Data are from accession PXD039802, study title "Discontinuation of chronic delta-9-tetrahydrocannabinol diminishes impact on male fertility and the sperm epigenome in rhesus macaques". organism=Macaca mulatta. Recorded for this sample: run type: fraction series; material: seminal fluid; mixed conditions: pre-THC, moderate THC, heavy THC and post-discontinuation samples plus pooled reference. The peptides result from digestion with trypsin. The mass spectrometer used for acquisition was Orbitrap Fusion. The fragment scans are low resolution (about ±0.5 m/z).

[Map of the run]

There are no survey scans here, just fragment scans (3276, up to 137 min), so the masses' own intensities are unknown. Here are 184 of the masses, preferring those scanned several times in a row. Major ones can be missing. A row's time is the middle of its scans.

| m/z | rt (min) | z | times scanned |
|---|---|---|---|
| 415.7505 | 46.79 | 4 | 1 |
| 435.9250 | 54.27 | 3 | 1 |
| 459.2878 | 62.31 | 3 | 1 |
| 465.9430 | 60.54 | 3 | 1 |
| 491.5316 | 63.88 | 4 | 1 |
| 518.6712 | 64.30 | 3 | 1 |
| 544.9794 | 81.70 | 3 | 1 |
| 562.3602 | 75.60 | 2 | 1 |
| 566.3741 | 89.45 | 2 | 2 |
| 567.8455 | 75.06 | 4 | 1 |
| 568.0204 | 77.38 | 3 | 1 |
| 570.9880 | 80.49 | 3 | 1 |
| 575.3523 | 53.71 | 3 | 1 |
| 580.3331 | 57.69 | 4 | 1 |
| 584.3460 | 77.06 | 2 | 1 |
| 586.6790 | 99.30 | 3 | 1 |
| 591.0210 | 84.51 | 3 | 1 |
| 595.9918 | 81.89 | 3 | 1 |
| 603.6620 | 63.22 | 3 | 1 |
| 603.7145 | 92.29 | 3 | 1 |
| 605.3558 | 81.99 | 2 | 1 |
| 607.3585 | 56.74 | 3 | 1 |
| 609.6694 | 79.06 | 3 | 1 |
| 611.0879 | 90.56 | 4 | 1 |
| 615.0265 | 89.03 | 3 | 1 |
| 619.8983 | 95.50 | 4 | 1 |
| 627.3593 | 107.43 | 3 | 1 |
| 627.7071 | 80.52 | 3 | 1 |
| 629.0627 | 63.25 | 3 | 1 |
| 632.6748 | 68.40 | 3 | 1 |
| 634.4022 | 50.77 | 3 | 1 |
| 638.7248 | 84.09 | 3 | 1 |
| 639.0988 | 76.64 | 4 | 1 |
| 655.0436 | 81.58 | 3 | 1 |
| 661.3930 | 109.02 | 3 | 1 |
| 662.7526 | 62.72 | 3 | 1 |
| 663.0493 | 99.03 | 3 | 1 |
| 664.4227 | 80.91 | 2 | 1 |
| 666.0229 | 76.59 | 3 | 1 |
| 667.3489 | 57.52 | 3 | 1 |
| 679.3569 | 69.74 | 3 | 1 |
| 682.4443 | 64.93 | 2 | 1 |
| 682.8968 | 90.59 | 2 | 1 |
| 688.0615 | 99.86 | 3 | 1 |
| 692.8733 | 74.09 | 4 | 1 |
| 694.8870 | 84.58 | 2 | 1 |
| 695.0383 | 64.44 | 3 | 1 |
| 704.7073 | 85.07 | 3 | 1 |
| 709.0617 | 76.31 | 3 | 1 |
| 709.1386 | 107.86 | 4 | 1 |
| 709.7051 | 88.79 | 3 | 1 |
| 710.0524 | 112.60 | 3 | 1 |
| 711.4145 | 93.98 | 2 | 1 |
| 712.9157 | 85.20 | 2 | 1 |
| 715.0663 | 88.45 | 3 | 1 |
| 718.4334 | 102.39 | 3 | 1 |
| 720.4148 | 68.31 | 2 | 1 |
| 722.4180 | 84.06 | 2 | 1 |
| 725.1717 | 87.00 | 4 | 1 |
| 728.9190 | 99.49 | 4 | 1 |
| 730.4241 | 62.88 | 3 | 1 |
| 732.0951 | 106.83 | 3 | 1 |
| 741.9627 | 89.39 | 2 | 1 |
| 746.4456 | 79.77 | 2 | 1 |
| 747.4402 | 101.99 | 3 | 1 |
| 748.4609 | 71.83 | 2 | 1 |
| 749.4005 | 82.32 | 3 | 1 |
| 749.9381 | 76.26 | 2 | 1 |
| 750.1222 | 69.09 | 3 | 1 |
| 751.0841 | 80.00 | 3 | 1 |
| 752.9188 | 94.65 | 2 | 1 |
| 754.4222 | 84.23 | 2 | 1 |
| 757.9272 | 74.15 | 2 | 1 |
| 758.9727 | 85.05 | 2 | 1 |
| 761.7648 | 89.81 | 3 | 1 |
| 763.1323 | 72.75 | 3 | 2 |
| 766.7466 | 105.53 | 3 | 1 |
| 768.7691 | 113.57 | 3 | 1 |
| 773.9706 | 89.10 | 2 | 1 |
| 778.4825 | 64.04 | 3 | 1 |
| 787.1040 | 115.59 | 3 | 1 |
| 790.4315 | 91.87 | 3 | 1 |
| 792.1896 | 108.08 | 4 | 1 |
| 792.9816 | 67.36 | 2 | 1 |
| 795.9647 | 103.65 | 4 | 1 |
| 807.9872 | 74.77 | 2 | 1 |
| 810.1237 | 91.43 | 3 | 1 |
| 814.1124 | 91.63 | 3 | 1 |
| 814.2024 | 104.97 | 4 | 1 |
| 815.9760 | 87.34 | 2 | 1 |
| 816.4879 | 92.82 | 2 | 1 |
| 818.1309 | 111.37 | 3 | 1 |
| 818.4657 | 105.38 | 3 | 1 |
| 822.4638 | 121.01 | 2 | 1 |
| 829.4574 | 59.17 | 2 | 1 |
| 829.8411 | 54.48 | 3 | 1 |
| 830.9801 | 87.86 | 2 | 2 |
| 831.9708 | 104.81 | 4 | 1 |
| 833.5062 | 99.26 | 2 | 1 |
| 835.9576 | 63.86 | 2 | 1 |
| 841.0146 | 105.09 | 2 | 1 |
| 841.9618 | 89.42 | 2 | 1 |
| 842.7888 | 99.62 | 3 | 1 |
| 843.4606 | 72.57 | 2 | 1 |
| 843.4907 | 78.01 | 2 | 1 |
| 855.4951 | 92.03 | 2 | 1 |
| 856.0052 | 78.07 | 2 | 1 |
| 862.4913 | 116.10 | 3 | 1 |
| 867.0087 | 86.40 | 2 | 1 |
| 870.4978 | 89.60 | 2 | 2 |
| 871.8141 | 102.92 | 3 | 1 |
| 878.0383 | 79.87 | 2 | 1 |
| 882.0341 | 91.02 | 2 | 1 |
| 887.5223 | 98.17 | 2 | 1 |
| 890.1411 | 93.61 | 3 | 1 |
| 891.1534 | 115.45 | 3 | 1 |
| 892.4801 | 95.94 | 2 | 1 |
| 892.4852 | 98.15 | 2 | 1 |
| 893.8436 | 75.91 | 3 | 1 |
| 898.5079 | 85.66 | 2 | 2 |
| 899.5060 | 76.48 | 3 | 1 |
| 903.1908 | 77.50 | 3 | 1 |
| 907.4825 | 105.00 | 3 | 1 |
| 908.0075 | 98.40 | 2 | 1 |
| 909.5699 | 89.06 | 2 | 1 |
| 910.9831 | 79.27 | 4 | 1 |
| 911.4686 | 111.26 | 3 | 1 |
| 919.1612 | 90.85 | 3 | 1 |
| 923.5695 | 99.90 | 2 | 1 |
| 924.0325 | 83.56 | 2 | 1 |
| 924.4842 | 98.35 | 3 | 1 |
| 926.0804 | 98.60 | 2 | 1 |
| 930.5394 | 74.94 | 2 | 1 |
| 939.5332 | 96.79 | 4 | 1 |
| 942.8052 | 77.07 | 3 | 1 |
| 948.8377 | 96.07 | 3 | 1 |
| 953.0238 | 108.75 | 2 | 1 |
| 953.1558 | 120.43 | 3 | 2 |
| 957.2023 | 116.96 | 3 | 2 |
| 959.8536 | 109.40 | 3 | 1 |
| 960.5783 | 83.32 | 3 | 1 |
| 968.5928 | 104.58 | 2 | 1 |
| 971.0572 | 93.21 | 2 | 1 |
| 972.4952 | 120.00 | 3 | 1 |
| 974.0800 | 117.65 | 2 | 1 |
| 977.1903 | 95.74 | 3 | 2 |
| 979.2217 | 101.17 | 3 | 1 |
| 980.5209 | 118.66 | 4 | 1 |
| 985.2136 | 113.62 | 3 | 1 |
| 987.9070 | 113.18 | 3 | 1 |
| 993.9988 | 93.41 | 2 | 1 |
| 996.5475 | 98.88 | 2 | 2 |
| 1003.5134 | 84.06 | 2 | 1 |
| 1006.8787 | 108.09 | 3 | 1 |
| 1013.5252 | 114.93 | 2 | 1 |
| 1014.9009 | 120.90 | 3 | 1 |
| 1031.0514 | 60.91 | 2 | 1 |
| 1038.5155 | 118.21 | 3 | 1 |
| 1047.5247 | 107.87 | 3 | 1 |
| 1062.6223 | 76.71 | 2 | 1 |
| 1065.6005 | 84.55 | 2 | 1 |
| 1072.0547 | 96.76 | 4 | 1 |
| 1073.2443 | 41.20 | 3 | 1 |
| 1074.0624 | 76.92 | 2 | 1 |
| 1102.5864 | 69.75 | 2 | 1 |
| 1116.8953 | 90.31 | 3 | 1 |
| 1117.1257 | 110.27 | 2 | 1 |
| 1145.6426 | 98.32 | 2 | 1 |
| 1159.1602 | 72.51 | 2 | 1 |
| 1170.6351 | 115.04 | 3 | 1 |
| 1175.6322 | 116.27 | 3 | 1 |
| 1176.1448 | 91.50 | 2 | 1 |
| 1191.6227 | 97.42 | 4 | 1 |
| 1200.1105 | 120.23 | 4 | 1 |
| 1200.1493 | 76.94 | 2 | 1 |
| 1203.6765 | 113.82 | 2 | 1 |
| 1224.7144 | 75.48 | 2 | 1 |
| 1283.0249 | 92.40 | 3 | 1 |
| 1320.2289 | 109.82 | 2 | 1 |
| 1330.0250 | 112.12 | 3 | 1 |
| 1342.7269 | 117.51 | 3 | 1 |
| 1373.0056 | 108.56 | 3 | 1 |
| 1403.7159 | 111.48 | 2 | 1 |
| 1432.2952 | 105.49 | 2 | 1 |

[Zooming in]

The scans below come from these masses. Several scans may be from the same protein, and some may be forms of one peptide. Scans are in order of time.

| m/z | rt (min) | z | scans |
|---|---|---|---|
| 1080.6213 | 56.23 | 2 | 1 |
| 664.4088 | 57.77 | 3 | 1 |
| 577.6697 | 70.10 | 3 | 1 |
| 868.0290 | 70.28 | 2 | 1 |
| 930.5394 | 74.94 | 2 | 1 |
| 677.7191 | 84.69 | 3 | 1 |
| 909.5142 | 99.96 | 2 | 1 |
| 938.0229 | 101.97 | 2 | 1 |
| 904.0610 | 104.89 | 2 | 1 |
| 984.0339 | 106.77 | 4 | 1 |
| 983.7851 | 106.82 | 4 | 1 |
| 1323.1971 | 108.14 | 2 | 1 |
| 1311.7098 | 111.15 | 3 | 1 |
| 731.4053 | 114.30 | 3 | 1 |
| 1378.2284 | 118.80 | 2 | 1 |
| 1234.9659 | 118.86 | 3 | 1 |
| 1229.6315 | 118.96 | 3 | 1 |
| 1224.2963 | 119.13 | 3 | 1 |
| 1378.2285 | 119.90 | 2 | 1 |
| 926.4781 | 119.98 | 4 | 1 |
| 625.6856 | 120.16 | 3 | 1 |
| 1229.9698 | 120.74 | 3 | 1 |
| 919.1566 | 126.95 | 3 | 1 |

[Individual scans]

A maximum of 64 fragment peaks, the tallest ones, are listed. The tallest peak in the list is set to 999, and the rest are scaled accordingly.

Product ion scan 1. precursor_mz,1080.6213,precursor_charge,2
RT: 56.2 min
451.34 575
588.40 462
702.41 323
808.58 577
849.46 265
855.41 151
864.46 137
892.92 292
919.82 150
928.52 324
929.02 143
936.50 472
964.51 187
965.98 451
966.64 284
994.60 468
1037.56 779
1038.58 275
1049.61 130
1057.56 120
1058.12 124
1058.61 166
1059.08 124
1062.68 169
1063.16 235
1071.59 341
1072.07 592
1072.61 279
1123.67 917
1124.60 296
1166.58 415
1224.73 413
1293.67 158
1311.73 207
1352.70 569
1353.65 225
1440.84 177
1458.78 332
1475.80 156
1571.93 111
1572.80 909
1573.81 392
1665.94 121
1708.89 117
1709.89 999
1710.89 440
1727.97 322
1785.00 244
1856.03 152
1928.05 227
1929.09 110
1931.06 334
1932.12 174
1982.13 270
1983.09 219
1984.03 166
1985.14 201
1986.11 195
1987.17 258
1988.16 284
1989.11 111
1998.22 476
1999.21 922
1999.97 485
Leading candidate: [+304.2071]-AK[+304.2071]WETSFNHK[+304.2071], probability 0.99
Source protein: Serpin family A member 5 (SERPINA5, A0A5F8AF89)
Ion assignments: 451.34 -> y1; 588.40 -> y2; 702.41 -> y3; 849.46 -> y4; 936.50 -> y5; 1037.56 -> y6; 1166.58 -> y7; 1352.70 -> y8; 1785.00 -> y9; 892.92 -> y9 2+; 808.58 -> b2; 994.60 -> b3; 1123.67 -> b4; 1224.73 -> b5; 1311.73 -> b6; 1458.78 -> b7; 1572.80 -> b8; 1709.89 -> b9; 855.41 -> b9 2+; 1293.67 -> b6-H2O; 1440.84 -> b7-H2O; 966.64 -> a3; 1072.07 -> p-H2O 2+; 1038.58 -> y6 M+1; 1124.60 -> b4 M+1; 1353.65 -> y8 M+1; 1573.81 -> b8 M+1; 1710.89 -> b9 M+1

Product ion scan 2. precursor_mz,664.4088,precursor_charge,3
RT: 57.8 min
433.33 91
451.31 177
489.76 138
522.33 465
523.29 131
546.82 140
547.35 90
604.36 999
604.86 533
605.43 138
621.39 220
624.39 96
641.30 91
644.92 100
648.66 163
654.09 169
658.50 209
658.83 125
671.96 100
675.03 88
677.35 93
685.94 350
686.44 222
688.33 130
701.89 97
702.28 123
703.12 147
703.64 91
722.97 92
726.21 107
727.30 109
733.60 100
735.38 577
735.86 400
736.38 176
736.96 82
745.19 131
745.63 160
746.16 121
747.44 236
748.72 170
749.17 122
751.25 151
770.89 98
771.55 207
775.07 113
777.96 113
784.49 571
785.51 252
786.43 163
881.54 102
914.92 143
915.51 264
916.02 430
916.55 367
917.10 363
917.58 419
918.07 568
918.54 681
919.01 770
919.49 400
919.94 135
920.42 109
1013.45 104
Leading candidate: [+304.2071]-K[+304.2071]QINDYVAK[+304.2071], probability 0.99
Source protein: Serpin family A member 5 (SERPINA5, A0A5F8AF89)
Ion assignments: 451.31 -> y1; 522.33 -> y2; 621.39 -> y3; 784.49 -> y4; 1013.45 -> y6; 546.82 -> b4 2+; 604.36 -> b5 2+; 685.94 -> b6 2+; 735.38 -> b7 2+; 770.89 -> b8 2+; 433.33 -> y1-H2O or b2 2+; 658.50 -> p-H2O 3+; 523.29 -> y2 M+1; 785.51 -> y4 M+1

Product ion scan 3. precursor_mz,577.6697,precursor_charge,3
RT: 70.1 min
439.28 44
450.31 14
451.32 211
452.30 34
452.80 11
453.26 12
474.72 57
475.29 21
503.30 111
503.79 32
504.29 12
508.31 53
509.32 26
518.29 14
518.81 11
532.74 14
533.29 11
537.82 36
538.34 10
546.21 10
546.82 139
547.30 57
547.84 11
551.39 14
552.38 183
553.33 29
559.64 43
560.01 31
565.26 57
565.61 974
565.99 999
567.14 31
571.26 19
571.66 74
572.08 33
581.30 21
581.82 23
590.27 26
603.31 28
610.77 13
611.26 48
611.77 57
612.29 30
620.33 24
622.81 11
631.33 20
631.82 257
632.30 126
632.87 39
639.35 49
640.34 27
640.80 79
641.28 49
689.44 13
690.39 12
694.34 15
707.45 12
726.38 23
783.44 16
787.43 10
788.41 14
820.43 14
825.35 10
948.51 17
Leading candidate: [+304.2071]-AMLSLGAGSSTK[+304.2071], probability 0.90
Source protein: Serpin family A member 5 (SERPINA5, A0A5F8AF89)
Ion assignments: 451.32 -> y1; 552.38 -> y2; 639.35 -> y3; 726.38 -> y4; 620.33 -> b3; 503.30 -> b8 2+; 546.82 -> b9 2+; 631.82 -> b11-H2O 2+; 452.30 -> y1 M+1; 553.33 -> y2 M+1; 640.34 -> y3 M+1

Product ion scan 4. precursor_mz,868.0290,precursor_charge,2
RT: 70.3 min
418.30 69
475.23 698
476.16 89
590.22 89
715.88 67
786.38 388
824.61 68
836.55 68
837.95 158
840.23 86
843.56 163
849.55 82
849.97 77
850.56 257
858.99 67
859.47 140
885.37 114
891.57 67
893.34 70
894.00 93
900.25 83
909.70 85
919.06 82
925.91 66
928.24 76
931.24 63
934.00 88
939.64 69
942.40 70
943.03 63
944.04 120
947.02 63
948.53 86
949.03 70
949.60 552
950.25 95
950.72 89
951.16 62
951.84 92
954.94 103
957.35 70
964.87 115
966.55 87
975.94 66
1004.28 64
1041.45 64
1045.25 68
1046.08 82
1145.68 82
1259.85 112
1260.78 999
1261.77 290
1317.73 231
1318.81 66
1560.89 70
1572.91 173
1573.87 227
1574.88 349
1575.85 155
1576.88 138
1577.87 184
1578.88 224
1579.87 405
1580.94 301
Leading candidate: [+304.2071]-IK[+304.2071]VPVDWNR, probability 0.99
Source protein: Lymphocyte cytosolic protein 1 (LCP1, F7HQU5)
Ion assignments: 475.23 -> y3; 590.22 -> y4; 786.38 -> y6; 885.37 -> y7; 1317.73 -> y8; 418.30 -> b1; 850.56 -> b2; 949.60 -> b3; 1145.68 -> b5; 1260.78 -> b6; 1560.89 -> b8; 858.99 -> p-H2O 2+; 476.16 -> y3 M+1; 1261.77 -> b6 M+1; 1318.81 -> y8 M+1

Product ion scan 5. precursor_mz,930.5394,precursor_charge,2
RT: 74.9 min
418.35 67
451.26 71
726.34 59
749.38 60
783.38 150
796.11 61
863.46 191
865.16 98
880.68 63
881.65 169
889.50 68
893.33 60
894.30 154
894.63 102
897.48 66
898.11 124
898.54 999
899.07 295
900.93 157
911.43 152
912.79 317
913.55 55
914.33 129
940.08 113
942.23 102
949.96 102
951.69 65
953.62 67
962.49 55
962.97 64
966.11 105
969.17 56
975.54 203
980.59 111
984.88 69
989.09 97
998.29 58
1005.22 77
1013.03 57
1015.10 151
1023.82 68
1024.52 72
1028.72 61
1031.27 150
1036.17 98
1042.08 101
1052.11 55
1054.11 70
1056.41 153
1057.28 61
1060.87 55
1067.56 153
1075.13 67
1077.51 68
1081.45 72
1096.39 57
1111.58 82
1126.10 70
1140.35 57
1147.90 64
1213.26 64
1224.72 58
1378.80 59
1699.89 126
Relative to scan 3, this peptide measures about 129.08 Da heavier. Shared peaks include that scan's y1 and y4. Shifted by that mass: that scan's b3 to 749.38 (b4 here).
Leading candidate: [+304.2071]-LAM[+15.9949]LSLGAGSSTK[+304.2071], probability 0.90
Source protein: Serpin family A member 5 (SERPINA5, A0A5F8AF89)
Ion assignments: 451.26 -> y1; 726.34 -> y4; 783.38 -> y5; 911.43 -> y7; 1024.52 -> y8; 1111.58 -> y9; 1224.72 -> y10; 418.35 -> b1; 749.38 -> b4; 1077.51 -> b8; 893.33 -> y7-H2O; 894.30 -> y7-NH3

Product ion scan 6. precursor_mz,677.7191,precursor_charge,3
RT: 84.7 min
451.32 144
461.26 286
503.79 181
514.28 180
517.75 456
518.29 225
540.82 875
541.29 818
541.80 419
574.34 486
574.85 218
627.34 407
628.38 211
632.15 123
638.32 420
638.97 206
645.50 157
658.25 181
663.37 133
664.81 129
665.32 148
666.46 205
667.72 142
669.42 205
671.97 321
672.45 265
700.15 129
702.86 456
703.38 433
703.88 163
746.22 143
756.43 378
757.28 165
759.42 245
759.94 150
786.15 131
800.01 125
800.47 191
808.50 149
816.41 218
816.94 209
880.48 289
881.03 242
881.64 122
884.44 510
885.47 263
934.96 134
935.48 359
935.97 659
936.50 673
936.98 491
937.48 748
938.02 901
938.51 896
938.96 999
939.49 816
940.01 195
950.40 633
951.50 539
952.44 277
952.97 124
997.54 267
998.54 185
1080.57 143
Leading candidate: [+304.2071]-RGFQQLLQELNQPR, probability 0.99
Source protein: Serpin family A member 5 (SERPINA5, A0A5F8AF89)
Ion assignments: 514.28 -> y4; 627.34 -> y5; 756.43 -> y6; 884.44 -> y7; 997.54 -> y8; 786.15 -> y13 2+; 518.29 -> b2; 665.32 -> b3; 517.75 -> b6 2+; 574.34 -> b7 2+; 638.32 -> b8 2+; 702.86 -> b9 2+; 759.42 -> b10 2+; 816.41 -> b11 2+; 880.48 -> b12 2+; 461.26 -> b1 or b5 2+; 671.97 -> p-H2O 3+; 628.38 -> y5 M+1; 757.28 -> y6 M+1; 885.47 -> y7 M+1; 998.54 -> y8 M+1

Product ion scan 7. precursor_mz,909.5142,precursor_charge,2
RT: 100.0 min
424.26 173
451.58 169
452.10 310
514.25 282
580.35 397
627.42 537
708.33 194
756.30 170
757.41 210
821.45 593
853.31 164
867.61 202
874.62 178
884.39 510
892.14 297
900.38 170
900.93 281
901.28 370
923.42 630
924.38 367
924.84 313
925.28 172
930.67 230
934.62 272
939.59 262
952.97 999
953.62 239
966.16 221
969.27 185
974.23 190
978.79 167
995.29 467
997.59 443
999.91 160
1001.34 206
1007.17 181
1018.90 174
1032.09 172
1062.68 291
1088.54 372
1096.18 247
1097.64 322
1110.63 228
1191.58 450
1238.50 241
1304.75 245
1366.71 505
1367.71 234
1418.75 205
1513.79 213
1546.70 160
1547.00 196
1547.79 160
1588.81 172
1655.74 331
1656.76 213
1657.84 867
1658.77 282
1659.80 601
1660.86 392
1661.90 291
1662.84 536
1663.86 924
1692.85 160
Compared with scan 6, the neutral mass is about 213.12 Da lighter. The peaks in common include scan 6's y4, y5, y6, y7 and y8. Moved by the same mass: scan 6's b3 to 452.10 (b1 here).
Leading candidate: [+304.2071]-FQQLLQELNQPR, probability 0.99
Source protein: Serpin family A member 5 (SERPINA5, A0A5F8AF89)
Ion assignments: 514.25 -> y4; 627.42 -> y5; 756.30 -> y6; 884.39 -> y7; 997.59 -> y8; 1110.63 -> y9; 1238.50 -> y10; 1366.71 -> y11; 452.10 -> b1; 580.35 -> b2; 708.33 -> b3; 821.45 -> b4; 934.62 -> b5; 1062.68 -> b6; 1191.58 -> b7; 1304.75 -> b8; 1418.75 -> b9; 1547.00 -> b10; 424.26 -> a1; 900.38 -> p-H2O 2+; 901.28 -> p-NH3 2+; 1367.71 -> y11 M+1

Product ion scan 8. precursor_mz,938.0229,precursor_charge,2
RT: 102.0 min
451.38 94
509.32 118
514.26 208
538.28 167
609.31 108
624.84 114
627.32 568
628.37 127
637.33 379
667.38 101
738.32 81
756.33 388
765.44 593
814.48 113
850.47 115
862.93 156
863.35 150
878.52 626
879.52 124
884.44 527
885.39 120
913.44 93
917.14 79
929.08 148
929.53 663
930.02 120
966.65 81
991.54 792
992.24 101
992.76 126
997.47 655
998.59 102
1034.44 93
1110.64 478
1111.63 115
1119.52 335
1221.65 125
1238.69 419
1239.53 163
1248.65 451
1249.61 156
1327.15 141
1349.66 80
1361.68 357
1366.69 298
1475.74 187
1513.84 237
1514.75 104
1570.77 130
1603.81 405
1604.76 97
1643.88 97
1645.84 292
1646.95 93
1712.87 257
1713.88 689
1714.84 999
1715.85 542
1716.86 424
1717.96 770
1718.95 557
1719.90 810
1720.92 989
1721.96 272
Compared with scan 7, this peptide measures about 57.02 Da heavier. Shared peaks include that scan's y4, y5, y6, y7, y8, y9, y10 and y11. Moved by the same mass: that scan's b1 to 509.32 (b2 here), b2 to 637.33 (b3 here), b3 to 765.44 (b4 here), b4 to 878.52 (b5 here), b5 to 991.54 (b6 here).
Leading candidate: [+304.2071]-GFQQLLQELNQPR, probability 0.99
Source protein: Serpin family A member 5 (SERPINA5, A0A5F8AF89)
Ion assignments: 514.26 -> y4; 627.32 -> y5; 756.33 -> y6; 884.44 -> y7; 997.47 -> y8; 1110.64 -> y9; 1238.69 -> y10; 1366.69 -> y11; 1513.84 -> y12; 509.32 -> b2; 637.33 -> b3; 765.44 -> b4; 878.52 -> b5; 991.54 -> b6; 1119.52 -> b7; 1248.65 -> b8; 1361.68 -> b9; 1475.74 -> b10; 1603.81 -> b11; 738.32 -> y6-H2O; 1221.65 -> y10-NH3; 1349.66 -> y11-NH3; 850.47 -> a5; 609.31 -> a3 or y5-H2O; 929.08 -> p-H2O 2+; 628.37 -> y5 M+1; 879.52 -> b5 M+1; 885.39 -> y7 M+1; 998.59 -> y8 M+1; 1111.63 -> y9 M+1; 1239.53 -> y10 M+1; 1249.61 -> b8 M+1; 1514.75 -> y12 M+1; 1604.76 -> b11 M+1

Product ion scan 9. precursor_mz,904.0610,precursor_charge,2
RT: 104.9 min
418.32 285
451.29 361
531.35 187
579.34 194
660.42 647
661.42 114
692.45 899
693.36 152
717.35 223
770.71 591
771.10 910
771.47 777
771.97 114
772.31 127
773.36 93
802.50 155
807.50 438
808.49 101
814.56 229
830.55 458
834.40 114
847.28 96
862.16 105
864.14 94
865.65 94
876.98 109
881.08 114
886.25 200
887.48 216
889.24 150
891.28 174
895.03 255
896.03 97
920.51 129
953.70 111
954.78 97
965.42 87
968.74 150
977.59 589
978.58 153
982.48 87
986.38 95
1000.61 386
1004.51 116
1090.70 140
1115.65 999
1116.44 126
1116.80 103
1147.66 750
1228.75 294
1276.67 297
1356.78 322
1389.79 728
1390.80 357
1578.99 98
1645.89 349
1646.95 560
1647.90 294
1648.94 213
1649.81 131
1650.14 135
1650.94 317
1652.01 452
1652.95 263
Leading candidate: [+304.2071]-ILEGLGLDLQK[+304.2071], probability 0.99
Source protein: Serpin family A member 5 (SERPINA5, A0A5F8AF89)
Ion assignments: 451.29 -> y1; 579.34 -> y2; 692.45 -> y3; 807.50 -> y4; 920.51 -> y5; 977.59 -> y6; 1090.70 -> y7; 1147.66 -> y8; 1276.67 -> y9; 1389.79 -> y10; 418.32 -> b1; 531.35 -> b2; 660.42 -> b3; 717.35 -> b4; 830.55 -> b5; 887.48 -> b6; 1000.61 -> b7; 1115.65 -> b8; 1228.75 -> b9; 1356.78 -> b10; 802.50 -> a5; 895.03 -> p-H2O 2+; 661.42 -> b3 M+1; 693.36 -> y3 M+1; 808.49 -> y4 M+1; 978.58 -> y6 M+1; 1390.80 -> y10 M+1

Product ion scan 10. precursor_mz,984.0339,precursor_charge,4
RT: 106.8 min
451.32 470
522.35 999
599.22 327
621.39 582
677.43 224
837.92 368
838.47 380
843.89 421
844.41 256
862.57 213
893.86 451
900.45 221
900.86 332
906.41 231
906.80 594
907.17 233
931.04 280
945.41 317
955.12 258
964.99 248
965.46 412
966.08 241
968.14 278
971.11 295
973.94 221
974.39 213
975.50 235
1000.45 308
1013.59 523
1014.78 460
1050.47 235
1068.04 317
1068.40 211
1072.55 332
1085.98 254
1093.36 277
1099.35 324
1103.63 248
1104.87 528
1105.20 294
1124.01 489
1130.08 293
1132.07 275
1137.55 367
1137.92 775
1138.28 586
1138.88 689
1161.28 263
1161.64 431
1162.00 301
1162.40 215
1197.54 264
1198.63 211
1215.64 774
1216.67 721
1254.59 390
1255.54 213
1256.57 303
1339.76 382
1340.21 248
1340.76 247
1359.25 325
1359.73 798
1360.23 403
Leading candidate: [+304.2071]-TLYLADSFPTNFGDSAGALK[+304.2071]Q[+0.9840]INDYVAK[+304.2071], probability 0.25; else [+304.2071]-TLYLADSFPTN[+0.9840]FGDSAGALK[+304.2071]QINDYVAK[+304.2071], probability 0.20; else [+304.2071]-TLYLADSFPTNFGDSAGALK[+304.2071]QIN[+0.9840]DYVAK[+304.2071], probability 0.20; else [+304.2071]-TLYLADSFPTNFGDSAGALK[+304.2071]QINDYVAK[+304.2071] via the M+1 peak, probability 0.05
Source protein: Serpin family A member 5 (SERPINA5, A0A5F8AF89), if the peptide is right
Ion assignments (best match): 451.32 -> y1; 522.35 -> y2; 621.39 -> y3; 1013.59 -> y6; 844.41 -> y9 2+; 964.99 -> y12 2+; 1130.08 -> y16 2+; 1359.73 -> y20 2+; 907.17 -> y20 3+; 1215.64 -> b8; 1124.01 -> b19 2+; 1339.76 -> b20 2+; 1216.67 -> b8 M+1

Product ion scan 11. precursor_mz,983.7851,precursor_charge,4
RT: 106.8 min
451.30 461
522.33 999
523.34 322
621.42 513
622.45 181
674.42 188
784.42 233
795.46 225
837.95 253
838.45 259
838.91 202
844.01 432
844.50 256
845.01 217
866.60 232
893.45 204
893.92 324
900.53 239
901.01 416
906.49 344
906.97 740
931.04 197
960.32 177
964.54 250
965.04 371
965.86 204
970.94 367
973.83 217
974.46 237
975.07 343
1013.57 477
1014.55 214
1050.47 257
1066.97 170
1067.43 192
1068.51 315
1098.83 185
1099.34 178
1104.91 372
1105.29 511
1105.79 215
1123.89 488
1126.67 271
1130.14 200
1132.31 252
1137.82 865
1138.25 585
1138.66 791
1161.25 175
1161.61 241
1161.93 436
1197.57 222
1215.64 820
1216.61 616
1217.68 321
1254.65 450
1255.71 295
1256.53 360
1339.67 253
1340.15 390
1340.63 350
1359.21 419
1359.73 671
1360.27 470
Relative to scan 2, this peptide measures about 1940.91 Da heavier. Recurring here: that scan's y1, y2, y3, y4 and y6.
Leading candidate: [+304.2071]-TLYLADSFPTNFGDSAGALK[+304.2071]QINDYVAK[+304.2071], probability 0.99
Source protein: Serpin family A member 5 (SERPINA5, A0A5F8AF89)
Ion assignments: 451.30 -> y1; 522.33 -> y2; 621.42 -> y3; 784.42 -> y4; 1013.57 -> y6; 1126.67 -> y7; 1254.65 -> y8; 844.01 -> y9 2+; 1359.73 -> y20 2+; 906.49 -> y20 3+; 795.46 -> b4; 866.60 -> b5; 1068.51 -> b7; 1215.64 -> b8; 837.95 -> b12 2+; 1067.43 -> b18 2+; 1123.89 -> b19 2+; 1340.15 -> b20 2+; 1050.47 -> b7-H2O; 1197.57 -> b8-H2O; 900.53 -> y10 2+ or y20-H2O 3+; 964.54 -> y12 2+ or b6-NH3; 523.34 -> y2 M+1; 622.45 -> y3 M+1; 1014.55 -> y6 M+1; 1216.61 -> b8 M+1; 1255.71 -> y8 M+1

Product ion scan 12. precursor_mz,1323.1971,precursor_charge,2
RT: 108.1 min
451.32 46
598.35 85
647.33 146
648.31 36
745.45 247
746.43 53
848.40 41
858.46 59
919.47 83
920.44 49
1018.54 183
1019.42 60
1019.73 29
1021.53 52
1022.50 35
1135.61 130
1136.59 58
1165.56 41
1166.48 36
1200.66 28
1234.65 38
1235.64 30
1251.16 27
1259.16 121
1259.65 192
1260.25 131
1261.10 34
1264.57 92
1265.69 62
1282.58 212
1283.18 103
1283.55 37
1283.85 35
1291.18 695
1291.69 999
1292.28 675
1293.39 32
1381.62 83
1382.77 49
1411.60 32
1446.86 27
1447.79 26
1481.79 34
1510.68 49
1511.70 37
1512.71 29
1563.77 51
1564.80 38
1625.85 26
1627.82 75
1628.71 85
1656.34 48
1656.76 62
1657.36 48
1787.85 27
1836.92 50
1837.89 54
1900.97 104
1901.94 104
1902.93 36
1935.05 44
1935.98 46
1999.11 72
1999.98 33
Leading candidate: [+304.2071]-NLDSNAVM[+15.9949]VM[+15.9949]VNYIFFK[+304.2071], probability 0.99
Source protein: Serpin family A member 5 (SERPINA5, A0A5F8AF89)
Ion assignments: 451.32 -> y1; 598.35 -> y2; 745.45 -> y3; 858.46 -> y4; 1021.53 -> y5; 1135.61 -> y6; 1234.65 -> y7; 1381.62 -> y8; 1627.82 -> y10; 1999.11 -> y14; 647.33 -> b3; 848.40 -> b5; 919.47 -> b6; 1018.54 -> b7; 1165.56 -> b8; 1264.57 -> b9; 1411.60 -> b10; 1510.68 -> b11; 1787.85 -> b13; 1900.97 -> b14; 648.31 -> b3 M+1; 746.43 -> y3 M+1; 920.44 -> b6 M+1; 1019.42 -> b7 M+1; 1022.50 -> y5 M+1; 1136.59 -> y6 M+1; 1166.48 -> b8 M+1; 1235.64 -> y7 M+1; 1265.69 -> b9 M+1; 1382.77 -> y8 M+1; 1511.70 -> b11 M+1; 1628.71 -> y10 M+1; 1901.94 -> b14 M+1; 1999.98 -> y14 M+1

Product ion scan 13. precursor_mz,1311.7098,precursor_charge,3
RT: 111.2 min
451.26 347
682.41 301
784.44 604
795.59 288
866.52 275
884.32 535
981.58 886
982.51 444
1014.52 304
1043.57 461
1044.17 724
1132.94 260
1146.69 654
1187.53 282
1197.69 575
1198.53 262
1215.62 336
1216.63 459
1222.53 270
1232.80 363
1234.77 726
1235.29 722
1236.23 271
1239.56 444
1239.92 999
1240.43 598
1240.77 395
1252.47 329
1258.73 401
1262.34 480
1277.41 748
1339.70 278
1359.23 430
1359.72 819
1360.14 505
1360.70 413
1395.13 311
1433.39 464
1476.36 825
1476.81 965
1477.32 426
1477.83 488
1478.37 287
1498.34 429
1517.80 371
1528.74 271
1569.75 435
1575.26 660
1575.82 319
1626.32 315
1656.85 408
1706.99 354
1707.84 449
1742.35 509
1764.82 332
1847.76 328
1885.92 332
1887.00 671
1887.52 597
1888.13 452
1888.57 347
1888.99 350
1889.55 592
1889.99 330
Against scan 11, the neutral mass is about 1.00 Da heavier. Recurring here: scan 11's b4, b5, b8, b20 2+, y1, y4 and y20 2+.
Leading candidate: [+304.2071]-TLYLADSFPTNFGDSAGALK[+304.2071]QIN[+0.9840]DYVAK[+304.2071], probability 0.90
Source protein: Serpin family A member 5 (SERPINA5, A0A5F8AF89)
Ion assignments: 451.26 -> y1; 784.44 -> y4; 1014.52 -> y6; 1044.17 -> y14 2+; 1359.72 -> y20 2+; 1433.39 -> y21 2+; 1476.81 -> y22 2+; 1569.75 -> y24 2+; 1626.32 -> y25 2+; 1707.84 -> y26 2+; 1764.82 -> y27 2+; 682.41 -> b3; 795.59 -> b4; 866.52 -> b5; 981.58 -> b6; 1215.62 -> b8; 1339.70 -> b20 2+; 1517.80 -> b23 2+; 1575.26 -> b24 2+; 1656.85 -> b25 2+; 1742.35 -> b27 2+; 1132.94 -> y26-H2O 3+; 1187.53 -> a8; 982.51 -> b6 M+1

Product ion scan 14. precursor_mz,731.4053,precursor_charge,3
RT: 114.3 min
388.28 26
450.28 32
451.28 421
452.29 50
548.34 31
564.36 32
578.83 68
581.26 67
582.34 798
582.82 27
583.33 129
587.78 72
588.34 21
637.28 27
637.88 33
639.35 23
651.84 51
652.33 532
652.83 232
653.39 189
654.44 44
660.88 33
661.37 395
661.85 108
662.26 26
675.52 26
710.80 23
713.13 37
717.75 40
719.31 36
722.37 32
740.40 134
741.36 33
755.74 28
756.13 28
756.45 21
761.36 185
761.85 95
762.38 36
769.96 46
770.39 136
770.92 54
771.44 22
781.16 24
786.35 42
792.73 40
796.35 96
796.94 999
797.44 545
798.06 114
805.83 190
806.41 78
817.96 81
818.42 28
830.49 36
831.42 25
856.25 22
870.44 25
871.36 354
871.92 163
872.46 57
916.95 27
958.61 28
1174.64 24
Leading candidate: [+304.2071]-LVVDVQDTFMSAMK[+304.2071], probability 0.99
Source protein: Serpin family A member 5 (SERPINA5, A0A5F8AF89)
Ion assignments: 451.28 -> y1; 582.34 -> y2; 653.39 -> y3; 740.40 -> y4; 871.36 -> y5; 830.49 -> b5; 958.61 -> b6; 1174.64 -> b8; 587.78 -> b8 2+; 661.37 -> b9 2+; 770.39 -> b11 2+; 805.83 -> b12 2+; 871.92 -> b13 2+; 564.36 -> y2-H2O; 652.33 -> b9-H2O 2+; 761.36 -> b11-H2O 2+; 796.94 -> b12-H2O 2+; 452.29 -> y1 M+1; 654.44 -> y3 M+1; 741.36 -> y4 M+1; 831.42 -> b5 M+1

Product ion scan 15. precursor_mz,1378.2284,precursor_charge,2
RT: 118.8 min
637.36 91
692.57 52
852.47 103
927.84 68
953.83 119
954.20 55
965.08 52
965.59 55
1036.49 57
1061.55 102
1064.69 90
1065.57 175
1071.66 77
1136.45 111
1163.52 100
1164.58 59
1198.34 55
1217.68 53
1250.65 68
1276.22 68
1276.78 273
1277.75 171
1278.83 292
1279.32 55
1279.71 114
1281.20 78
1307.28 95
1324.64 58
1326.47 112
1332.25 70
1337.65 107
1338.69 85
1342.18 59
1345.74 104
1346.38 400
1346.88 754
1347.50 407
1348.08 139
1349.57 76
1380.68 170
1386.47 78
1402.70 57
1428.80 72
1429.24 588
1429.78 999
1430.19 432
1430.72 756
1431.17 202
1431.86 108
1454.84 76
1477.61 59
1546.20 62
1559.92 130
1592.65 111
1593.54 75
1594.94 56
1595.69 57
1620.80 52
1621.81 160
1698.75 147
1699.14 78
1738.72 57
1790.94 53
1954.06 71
Leading candidate: [+304.2071]-ALFTDLVVDVQDTFM[+15.9949]SAMK[+304.2071], probability 0.40; else [+304.2071]-ALFTDLVVDVQDTFMSAM[+15.9949]K[+304.2071], probability 0.30
The fragments leave the site open.
Source protein: Serpin family A member 5 (SERPINA5, A0A5F8AF89), if the peptide is right
Ion assignments (best match): 1250.65 -> y8; 1477.61 -> y10; 1592.65 -> y11; 1790.94 -> y13; 852.47 -> b5; 965.59 -> b6; 1064.69 -> b7; 1163.52 -> b8; 1278.83 -> b9; 1620.80 -> b12; 1036.49 -> a7; 1164.58 -> b8 M+1; 1593.54 -> y11 M+1

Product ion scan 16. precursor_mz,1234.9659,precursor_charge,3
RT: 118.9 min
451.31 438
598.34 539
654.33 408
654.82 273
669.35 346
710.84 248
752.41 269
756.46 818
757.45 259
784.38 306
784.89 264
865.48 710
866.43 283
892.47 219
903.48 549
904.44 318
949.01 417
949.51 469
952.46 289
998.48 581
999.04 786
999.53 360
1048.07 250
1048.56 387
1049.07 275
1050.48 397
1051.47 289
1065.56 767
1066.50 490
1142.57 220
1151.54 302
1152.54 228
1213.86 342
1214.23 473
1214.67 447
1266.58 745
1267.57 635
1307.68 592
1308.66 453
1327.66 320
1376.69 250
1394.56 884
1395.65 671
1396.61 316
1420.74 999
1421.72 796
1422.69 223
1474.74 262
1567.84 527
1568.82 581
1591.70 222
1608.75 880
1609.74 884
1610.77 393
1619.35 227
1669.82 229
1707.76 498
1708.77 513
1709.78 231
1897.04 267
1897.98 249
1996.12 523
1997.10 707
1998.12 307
Leading candidate: [+304.2071]-DGFQLSLGNALFTDLVVDVQDTFM[+15.9949]SAM[+15.9949]K[+304.2071], probability 0.99
Source protein: Serpin family A member 5 (SERPINA5, A0A5F8AF89)
Ion assignments: 451.31 -> y1; 598.34 -> y2; 669.35 -> y3; 756.46 -> y4; 903.48 -> y5; 1050.48 -> y6; 1151.54 -> y7; 1266.58 -> y8; 1394.56 -> y9; 1608.75 -> y11; 1707.76 -> y12; 752.41 -> b4; 865.48 -> b5; 952.46 -> b6; 1065.56 -> b7; 1307.68 -> b10; 654.82 -> b10 2+; 1420.74 -> b11; 710.84 -> b11 2+; 1567.84 -> b12; 784.89 -> b12 2+; 892.47 -> b14 2+; 1897.04 -> b15; 949.01 -> b15 2+; 1996.12 -> b16; 998.48 -> b16 2+; 1048.07 -> b17 2+; 1327.66 -> b22 2+; 1474.74 -> b24 2+; 1591.70 -> y11-NH3; 1376.69 -> y9-H2O or y22 2+; 757.45 -> y4 M+1; 866.43 -> b5 M+1; 904.44 -> y5 M+1; 1051.47 -> y6 M+1; 1066.50 -> b7 M+1; 1152.54 -> y7 M+1; 1267.57 -> y8 M+1; 1308.66 -> b10 M+1; 1395.65 -> y9 M+1; 1421.72 -> b11 M+1; 1568.82 -> b12 M+1; 1609.74 -> y11 M+1; 1708.77 -> y12 M+1; 1897.98 -> b15 M+1; 1997.10 -> b16 M+1

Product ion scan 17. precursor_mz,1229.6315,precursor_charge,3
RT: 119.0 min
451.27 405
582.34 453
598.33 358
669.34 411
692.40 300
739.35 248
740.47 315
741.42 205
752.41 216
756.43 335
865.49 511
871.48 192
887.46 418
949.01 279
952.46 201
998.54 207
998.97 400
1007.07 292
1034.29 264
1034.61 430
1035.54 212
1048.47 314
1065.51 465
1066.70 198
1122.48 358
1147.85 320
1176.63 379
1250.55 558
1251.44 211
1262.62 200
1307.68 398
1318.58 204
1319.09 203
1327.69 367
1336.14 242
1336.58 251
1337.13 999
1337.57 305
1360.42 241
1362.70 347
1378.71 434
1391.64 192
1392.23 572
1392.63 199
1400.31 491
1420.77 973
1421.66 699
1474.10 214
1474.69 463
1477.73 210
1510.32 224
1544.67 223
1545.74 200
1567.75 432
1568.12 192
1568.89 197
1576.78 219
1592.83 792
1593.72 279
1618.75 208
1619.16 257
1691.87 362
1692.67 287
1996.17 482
Relative to scan 16, this peptide measures about 16.00 Da lighter. The peaks in common include scan 16's b15 2+, b16, b16 2+, b22 2+, y1, y2, y3 and y4. Moved by the same mass: that scan's y5 to 887.46, y6 to 1034.61, y8 to 1250.55, y9 to 1378.71, y11 to 1592.83.
Leading candidate: [+304.2071]-DGFQLSLGNALFTDLVVDVQDTFMSAM[+15.9949]K[+304.2071], probability 0.65; else [+304.2071]-DGFQLSLGNALFTDLVVDVQDTFM[+15.9949]SAMK[+304.2071], probability 0.30
The fragments leave the site open.
Source protein: Serpin family A member 5 (SERPINA5, A0A5F8AF89)
Ion assignments (best match): 451.27 -> y1; 598.33 -> y2; 669.34 -> y3; 756.43 -> y4; 887.46 -> y5; 1034.61 -> y6; 1250.55 -> y8; 1378.71 -> y9; 1477.73 -> y10; 1592.83 -> y11; 1691.87 -> y12; 752.41 -> b4; 865.49 -> b5; 1065.51 -> b7; 1122.48 -> b8; 1307.68 -> b10; 1420.77 -> b11; 1567.75 -> b12; 949.01 -> b15 2+; 1996.17 -> b16; 998.97 -> b16 2+; 1327.69 -> b22 2+; 1619.16 -> b27 2+; 1391.64 -> b23-H2O 2+; 739.35 -> y4-NH3 or y10 2+; 952.46 -> b6 or y14 2+; 1048.47 -> b17 2+ or b7-NH3; 1035.54 -> y6 M+1; 1066.70 -> b7 M+1; 1251.44 -> y8 M+1; 1421.66 -> b11 M+1; 1593.72 -> y11 M+1

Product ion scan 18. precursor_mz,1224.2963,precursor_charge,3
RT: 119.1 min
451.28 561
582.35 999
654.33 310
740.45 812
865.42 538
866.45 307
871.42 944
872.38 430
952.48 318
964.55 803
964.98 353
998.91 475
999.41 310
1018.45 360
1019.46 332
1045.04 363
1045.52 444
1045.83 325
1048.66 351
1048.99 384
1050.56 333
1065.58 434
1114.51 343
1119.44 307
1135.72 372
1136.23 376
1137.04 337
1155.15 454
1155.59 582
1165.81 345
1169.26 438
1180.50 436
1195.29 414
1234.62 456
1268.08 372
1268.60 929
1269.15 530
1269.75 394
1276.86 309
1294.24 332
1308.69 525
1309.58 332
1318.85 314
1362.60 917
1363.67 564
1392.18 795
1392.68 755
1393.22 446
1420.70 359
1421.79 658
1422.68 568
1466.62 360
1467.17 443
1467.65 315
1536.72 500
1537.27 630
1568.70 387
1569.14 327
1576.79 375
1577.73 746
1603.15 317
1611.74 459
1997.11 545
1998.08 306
Compared with scan 16, the neutral mass is about 32.01 Da lighter. The peaks in common include that scan's b5, b6, b7, b11, b16 2+ and y1. Shifted by that mass: that scan's y5 to 871.42, y6 to 1018.45, y7 to 1119.44, y8 to 1234.62, y9 to 1362.60.
Leading candidate: [+304.2071]-DGFQLSLGNALFTDLVVDVQDTFMSAMK[+304.2071], probability 0.90
Source protein: Serpin family A member 5 (SERPINA5, A0A5F8AF89)
Ion assignments: 451.28 -> y1; 582.35 -> y2; 740.45 -> y4; 871.42 -> y5; 1018.45 -> y6; 1119.44 -> y7; 1234.62 -> y8; 1362.60 -> y9; 1576.79 -> y11; 865.42 -> b5; 952.48 -> b6; 1065.58 -> b7; 1420.70 -> b11; 998.91 -> b16 2+; 1155.59 -> b19 2+; 1276.86 -> b21 2+; 1466.62 -> b24 2+; 866.45 -> b5 M+1; 872.38 -> y5 M+1; 1363.67 -> y9 M+1

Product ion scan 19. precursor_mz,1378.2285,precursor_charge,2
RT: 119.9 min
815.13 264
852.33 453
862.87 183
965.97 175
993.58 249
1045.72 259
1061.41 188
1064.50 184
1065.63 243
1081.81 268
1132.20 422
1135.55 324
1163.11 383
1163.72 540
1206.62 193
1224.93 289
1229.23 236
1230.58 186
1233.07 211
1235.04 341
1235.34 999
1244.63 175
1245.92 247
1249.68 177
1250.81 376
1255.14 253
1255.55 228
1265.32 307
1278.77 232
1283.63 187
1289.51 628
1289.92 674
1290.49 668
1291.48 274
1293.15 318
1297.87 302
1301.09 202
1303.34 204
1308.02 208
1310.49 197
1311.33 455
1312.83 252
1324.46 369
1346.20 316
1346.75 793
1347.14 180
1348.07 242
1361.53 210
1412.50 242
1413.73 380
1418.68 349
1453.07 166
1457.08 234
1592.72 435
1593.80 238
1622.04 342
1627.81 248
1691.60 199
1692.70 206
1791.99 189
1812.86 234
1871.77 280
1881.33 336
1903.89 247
Leading candidate: [+304.2071]-ALFTDLVVDVQDTFM[+15.9949]SAMK[+304.2071], probability 0.40; else [+304.2071]-ALFTDLVVDVQDTFMSAM[+15.9949]K[+304.2071], probability 0.30
The fragments leave the site open.
Source protein: Serpin family A member 5 (SERPINA5, A0A5F8AF89), if the peptide is right
Ion assignments (best match): 1135.55 -> y7; 1592.72 -> y11; 1903.89 -> y14; 852.33 -> b5; 1064.50 -> b7; 1163.72 -> b8; 1278.77 -> b9; 1593.80 -> y11 M+1

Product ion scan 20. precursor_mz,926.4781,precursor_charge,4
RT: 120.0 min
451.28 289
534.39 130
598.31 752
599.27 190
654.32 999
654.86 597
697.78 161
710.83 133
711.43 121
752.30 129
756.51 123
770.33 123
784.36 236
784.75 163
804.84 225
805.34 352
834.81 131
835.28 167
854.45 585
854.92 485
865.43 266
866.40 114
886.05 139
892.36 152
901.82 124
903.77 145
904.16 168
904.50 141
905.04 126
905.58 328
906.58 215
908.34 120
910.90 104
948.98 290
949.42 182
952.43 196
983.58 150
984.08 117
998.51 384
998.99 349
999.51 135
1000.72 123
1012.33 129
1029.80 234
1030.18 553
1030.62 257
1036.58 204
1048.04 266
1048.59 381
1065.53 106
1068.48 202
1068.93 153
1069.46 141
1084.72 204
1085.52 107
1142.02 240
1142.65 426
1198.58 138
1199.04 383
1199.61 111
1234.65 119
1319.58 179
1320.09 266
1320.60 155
Same neutral mass as scan 16, at another charge. The peaks in common include that scan's b7, b14 2+, b15 2+, b16 2+, b17 2+, y1, y2 and y4.
Leading candidate: [+304.2071]-DGFQLSLGNALFTDLVVDVQDTFM[+15.9949]SAM[+15.9949]K[+304.2071], probability 0.99
Source protein: Serpin family A member 5 (SERPINA5, A0A5F8AF89)
Ion assignments: 451.28 -> y1; 598.31 -> y2; 756.51 -> y4; 854.45 -> y12 2+; 904.16 -> y13 2+; 1068.48 -> y16 2+; 1142.02 -> y17 2+; 1199.04 -> y18 2+; 1320.09 -> y21 2+; 752.30 -> b4; 865.43 -> b5; 952.43 -> b6; 1065.53 -> b7; 892.36 -> b14 2+; 948.98 -> b15 2+; 998.51 -> b16 2+; 1048.04 -> b17 2+; 599.27 -> y2 M+1; 866.40 -> b5 M+1

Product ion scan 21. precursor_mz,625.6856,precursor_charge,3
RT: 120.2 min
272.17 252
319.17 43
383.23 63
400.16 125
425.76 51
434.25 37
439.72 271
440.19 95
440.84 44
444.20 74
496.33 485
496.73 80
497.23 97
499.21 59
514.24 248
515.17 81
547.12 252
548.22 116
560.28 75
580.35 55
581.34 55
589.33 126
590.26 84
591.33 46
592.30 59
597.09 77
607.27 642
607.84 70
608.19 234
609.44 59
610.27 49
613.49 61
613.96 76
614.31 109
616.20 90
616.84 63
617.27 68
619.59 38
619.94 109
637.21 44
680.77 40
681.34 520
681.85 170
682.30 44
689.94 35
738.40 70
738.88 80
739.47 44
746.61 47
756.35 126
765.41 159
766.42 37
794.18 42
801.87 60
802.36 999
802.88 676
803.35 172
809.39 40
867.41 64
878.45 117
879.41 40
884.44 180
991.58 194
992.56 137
The same neutral mass as scan 8, at another charge, but 18 min later. Recurring here: that scan's b4, b5, b6, y4, y6 and y7.
Leading candidate: [+304.2071]-GFQQLLQELNQPR, probability 0.99
Source protein: Serpin family A member 5 (SERPINA5, A0A5F8AF89)
Ion assignments: 272.17 -> y2; 400.16 -> y3; 514.24 -> y4; 756.35 -> y6; 884.44 -> y7; 499.21 -> y8 2+; 765.41 -> b4; 878.45 -> b5; 439.72 -> b5 2+; 991.58 -> b6; 496.33 -> b6 2+; 560.28 -> b7 2+; 681.34 -> b9 2+; 738.88 -> b10 2+; 802.36 -> b11 2+; 867.41 -> y7-NH3; 515.17 -> y4 M+1; 766.42 -> b4 M+1; 879.41 -> b5 M+1; 992.56 -> b6 M+1

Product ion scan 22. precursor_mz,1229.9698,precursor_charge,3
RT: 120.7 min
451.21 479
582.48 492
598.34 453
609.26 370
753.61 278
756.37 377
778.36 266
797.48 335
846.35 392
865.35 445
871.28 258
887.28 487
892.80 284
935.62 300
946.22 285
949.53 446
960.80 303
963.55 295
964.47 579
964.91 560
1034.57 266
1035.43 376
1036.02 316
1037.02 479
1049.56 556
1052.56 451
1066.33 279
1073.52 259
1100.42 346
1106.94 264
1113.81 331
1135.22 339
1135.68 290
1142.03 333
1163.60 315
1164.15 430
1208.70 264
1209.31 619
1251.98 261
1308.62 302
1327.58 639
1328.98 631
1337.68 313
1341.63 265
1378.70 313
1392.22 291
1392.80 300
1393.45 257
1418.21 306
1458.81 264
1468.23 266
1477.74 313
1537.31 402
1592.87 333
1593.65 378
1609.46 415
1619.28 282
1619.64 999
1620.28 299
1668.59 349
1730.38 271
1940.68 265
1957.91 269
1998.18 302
Compared with scan 16, this peptide measures about 14.99 Da lighter. Recurring here: scan 16's b14 2+, b22 2+, y1, y2 and y4.
Leading candidate: [+304.2071]-DGFQ[+0.9840]LSLGNALFTDLVVDVQDTFMSAM[+15.9949]K[+304.2071], probability 0.80
Source protein: Serpin family A member 5 (SERPINA5, A0A5F8AF89), if the peptide is right
Ion assignments: 451.21 -> y1; 598.34 -> y2; 756.37 -> y4; 887.28 -> y5; 1034.57 -> y6; 1135.22 -> y7; 1378.70 -> y9; 1477.74 -> y10; 1592.87 -> y11; 846.35 -> y12 2+; 1468.23 -> y24 2+; 1066.33 -> b7; 1308.62 -> b10; 892.80 -> b14 2+; 949.53 -> b15 2+; 1327.58 -> b22 2+; 1619.64 -> b27 2+; 1392.22 -> b23-H2O 2+

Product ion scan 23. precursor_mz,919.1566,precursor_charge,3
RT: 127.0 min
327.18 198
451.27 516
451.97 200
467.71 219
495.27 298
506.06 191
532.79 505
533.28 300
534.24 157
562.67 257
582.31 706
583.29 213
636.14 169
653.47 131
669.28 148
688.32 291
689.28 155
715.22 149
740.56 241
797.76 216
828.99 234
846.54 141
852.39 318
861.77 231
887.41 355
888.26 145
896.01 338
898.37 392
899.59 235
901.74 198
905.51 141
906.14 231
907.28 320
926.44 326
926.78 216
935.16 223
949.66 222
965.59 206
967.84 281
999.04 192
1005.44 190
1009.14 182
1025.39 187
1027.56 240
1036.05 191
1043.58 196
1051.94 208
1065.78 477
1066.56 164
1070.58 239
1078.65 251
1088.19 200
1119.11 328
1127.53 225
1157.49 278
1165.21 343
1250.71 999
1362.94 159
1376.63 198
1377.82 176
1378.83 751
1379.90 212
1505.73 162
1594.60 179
Against scan 14, this peptide measures about 563.25 Da heavier. Shared peaks include scan 14's y1, y2, y3 and y4.
Leading candidate: [+304.2071]-ALFTDLVVDVQDTFM[+15.9949]SAMK[+304.2071], probability 0.99
Source protein: Serpin family A member 5 (SERPINA5, A0A5F8AF89)
Ion assignments: 451.27 -> y1; 582.31 -> y2; 653.47 -> y3; 327.18 -> y3 2+; 740.56 -> y4; 887.41 -> y5; 1250.71 -> y8; 1378.83 -> y9; 846.54 -> y12 2+; 896.01 -> y13 2+; 852.39 -> b5; 965.59 -> b6; 532.79 -> b7 2+; 1505.73 -> b11; 861.77 -> b13 2+; 935.16 -> b14 2+; 1078.65 -> b17-H2O 2+; 583.29 -> y2 M+1; 888.26 -> y5 M+1; 1379.90 -> y9 M+1

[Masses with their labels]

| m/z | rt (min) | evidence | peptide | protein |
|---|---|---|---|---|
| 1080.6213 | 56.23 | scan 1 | [+304.2071]-AK[+304.2071]WETSFNHK[+304.2071] | SERPINA5 |
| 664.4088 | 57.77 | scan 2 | [+304.2071]-K[+304.2071]QINDYVAK[+304.2071] | SERPINA5 |
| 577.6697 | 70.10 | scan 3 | [+304.2071]-AMLSLGAGSSTK[+304.2071] | SERPINA5 |
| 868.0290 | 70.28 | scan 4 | [+304.2071]-IK[+304.2071]VPVDWNR | LCP1 |
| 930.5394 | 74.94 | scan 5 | [+304.2071]-LAM[+15.9949]LSLGAGSSTK[+304.2071] | SERPINA5 |
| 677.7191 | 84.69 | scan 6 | [+304.2071]-RGFQQLLQELNQPR | SERPINA5 |
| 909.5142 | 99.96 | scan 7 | [+304.2071]-FQQLLQELNQPR | SERPINA5 |
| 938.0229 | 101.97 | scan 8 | [+304.2071]-GFQQLLQELNQPR | SERPINA5 |
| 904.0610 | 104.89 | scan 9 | [+304.2071]-ILEGLGLDLQK[+304.2071] | SERPINA5 |
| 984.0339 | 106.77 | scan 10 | [+304.2071]-TLYLADSFPTNFGDSAGALK[+304.2071]Q[+0.9840]INDYVAK[+304.2071] (only a guess) | SERPINA5, if the peptide is right |
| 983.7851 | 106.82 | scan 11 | [+304.2071]-TLYLADSFPTNFGDSAGALK[+304.2071]QINDYVAK[+304.2071] | SERPINA5 |
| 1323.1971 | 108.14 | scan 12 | [+304.2071]-NLDSNAVM[+15.9949]VM[+15.9949]VNYIFFK[+304.2071] | SERPINA5 |
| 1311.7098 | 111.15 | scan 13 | [+304.2071]-TLYLADSFPTNFGDSAGALK[+304.2071]QIN[+0.9840]DYVAK[+304.2071] | SERPINA5 |
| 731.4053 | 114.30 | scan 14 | [+304.2071]-LVVDVQDTFMSAMK[+304.2071] | SERPINA5 |
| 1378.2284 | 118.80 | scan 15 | [+304.2071]-ALFTDLVVDVQDTFM[+15.9949]SAMK[+304.2071] (only a guess) | SERPINA5, if the peptide is right |
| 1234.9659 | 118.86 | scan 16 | [+304.2071]-DGFQLSLGNALFTDLVVDVQDTFM[+15.9949]SAM[+15.9949]K[+304.2071] | SERPINA5 |
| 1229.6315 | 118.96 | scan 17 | [+304.2071]-DGFQLSLGNALFTDLVVDVQDTFMSAM[+15.9949]K[+304.2071] (site uncertain) | SERPINA5 |
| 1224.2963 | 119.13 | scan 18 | [+304.2071]-DGFQLSLGNALFTDLVVDVQDTFMSAMK[+304.2071] | SERPINA5 |
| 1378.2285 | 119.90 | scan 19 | [+304.2071]-ALFTDLVVDVQDTFM[+15.9949]SAMK[+304.2071] (only a guess) | SERPINA5, if the peptide is right |
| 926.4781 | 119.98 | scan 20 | [+304.2071]-DGFQLSLGNALFTDLVVDVQDTFM[+15.9949]SAM[+15.9949]K[+304.2071] | SERPINA5 |
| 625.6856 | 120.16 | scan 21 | [+304.2071]-GFQQLLQELNQPR | SERPINA5 |
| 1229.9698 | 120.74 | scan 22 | [+304.2071]-DGFQ[+0.9840]LSLGNALFTDLVVDVQDTFMSAM[+15.9949]K[+304.2071] (uncertain) | SERPINA5, if the peptide is right |
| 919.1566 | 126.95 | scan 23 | [+304.2071]-ALFTDLVVDVQDTFM[+15.9949]SAMK[+304.2071] | SERPINA5 |

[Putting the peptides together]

- Scans 1, 2, 3, 5, 6, 7, 8, 9, 11, 12, 13, 14, 16, 17, 18, 20, 21 and 23: 13 peptides of Serpin family A member 5 (SERPINA5, A0A5F8AF89). These scans cover residues 179-191, 194-204, 212-281 and 293-319 of its 1039 residues. Scans 10, 15, 19 and 22 may belong here too.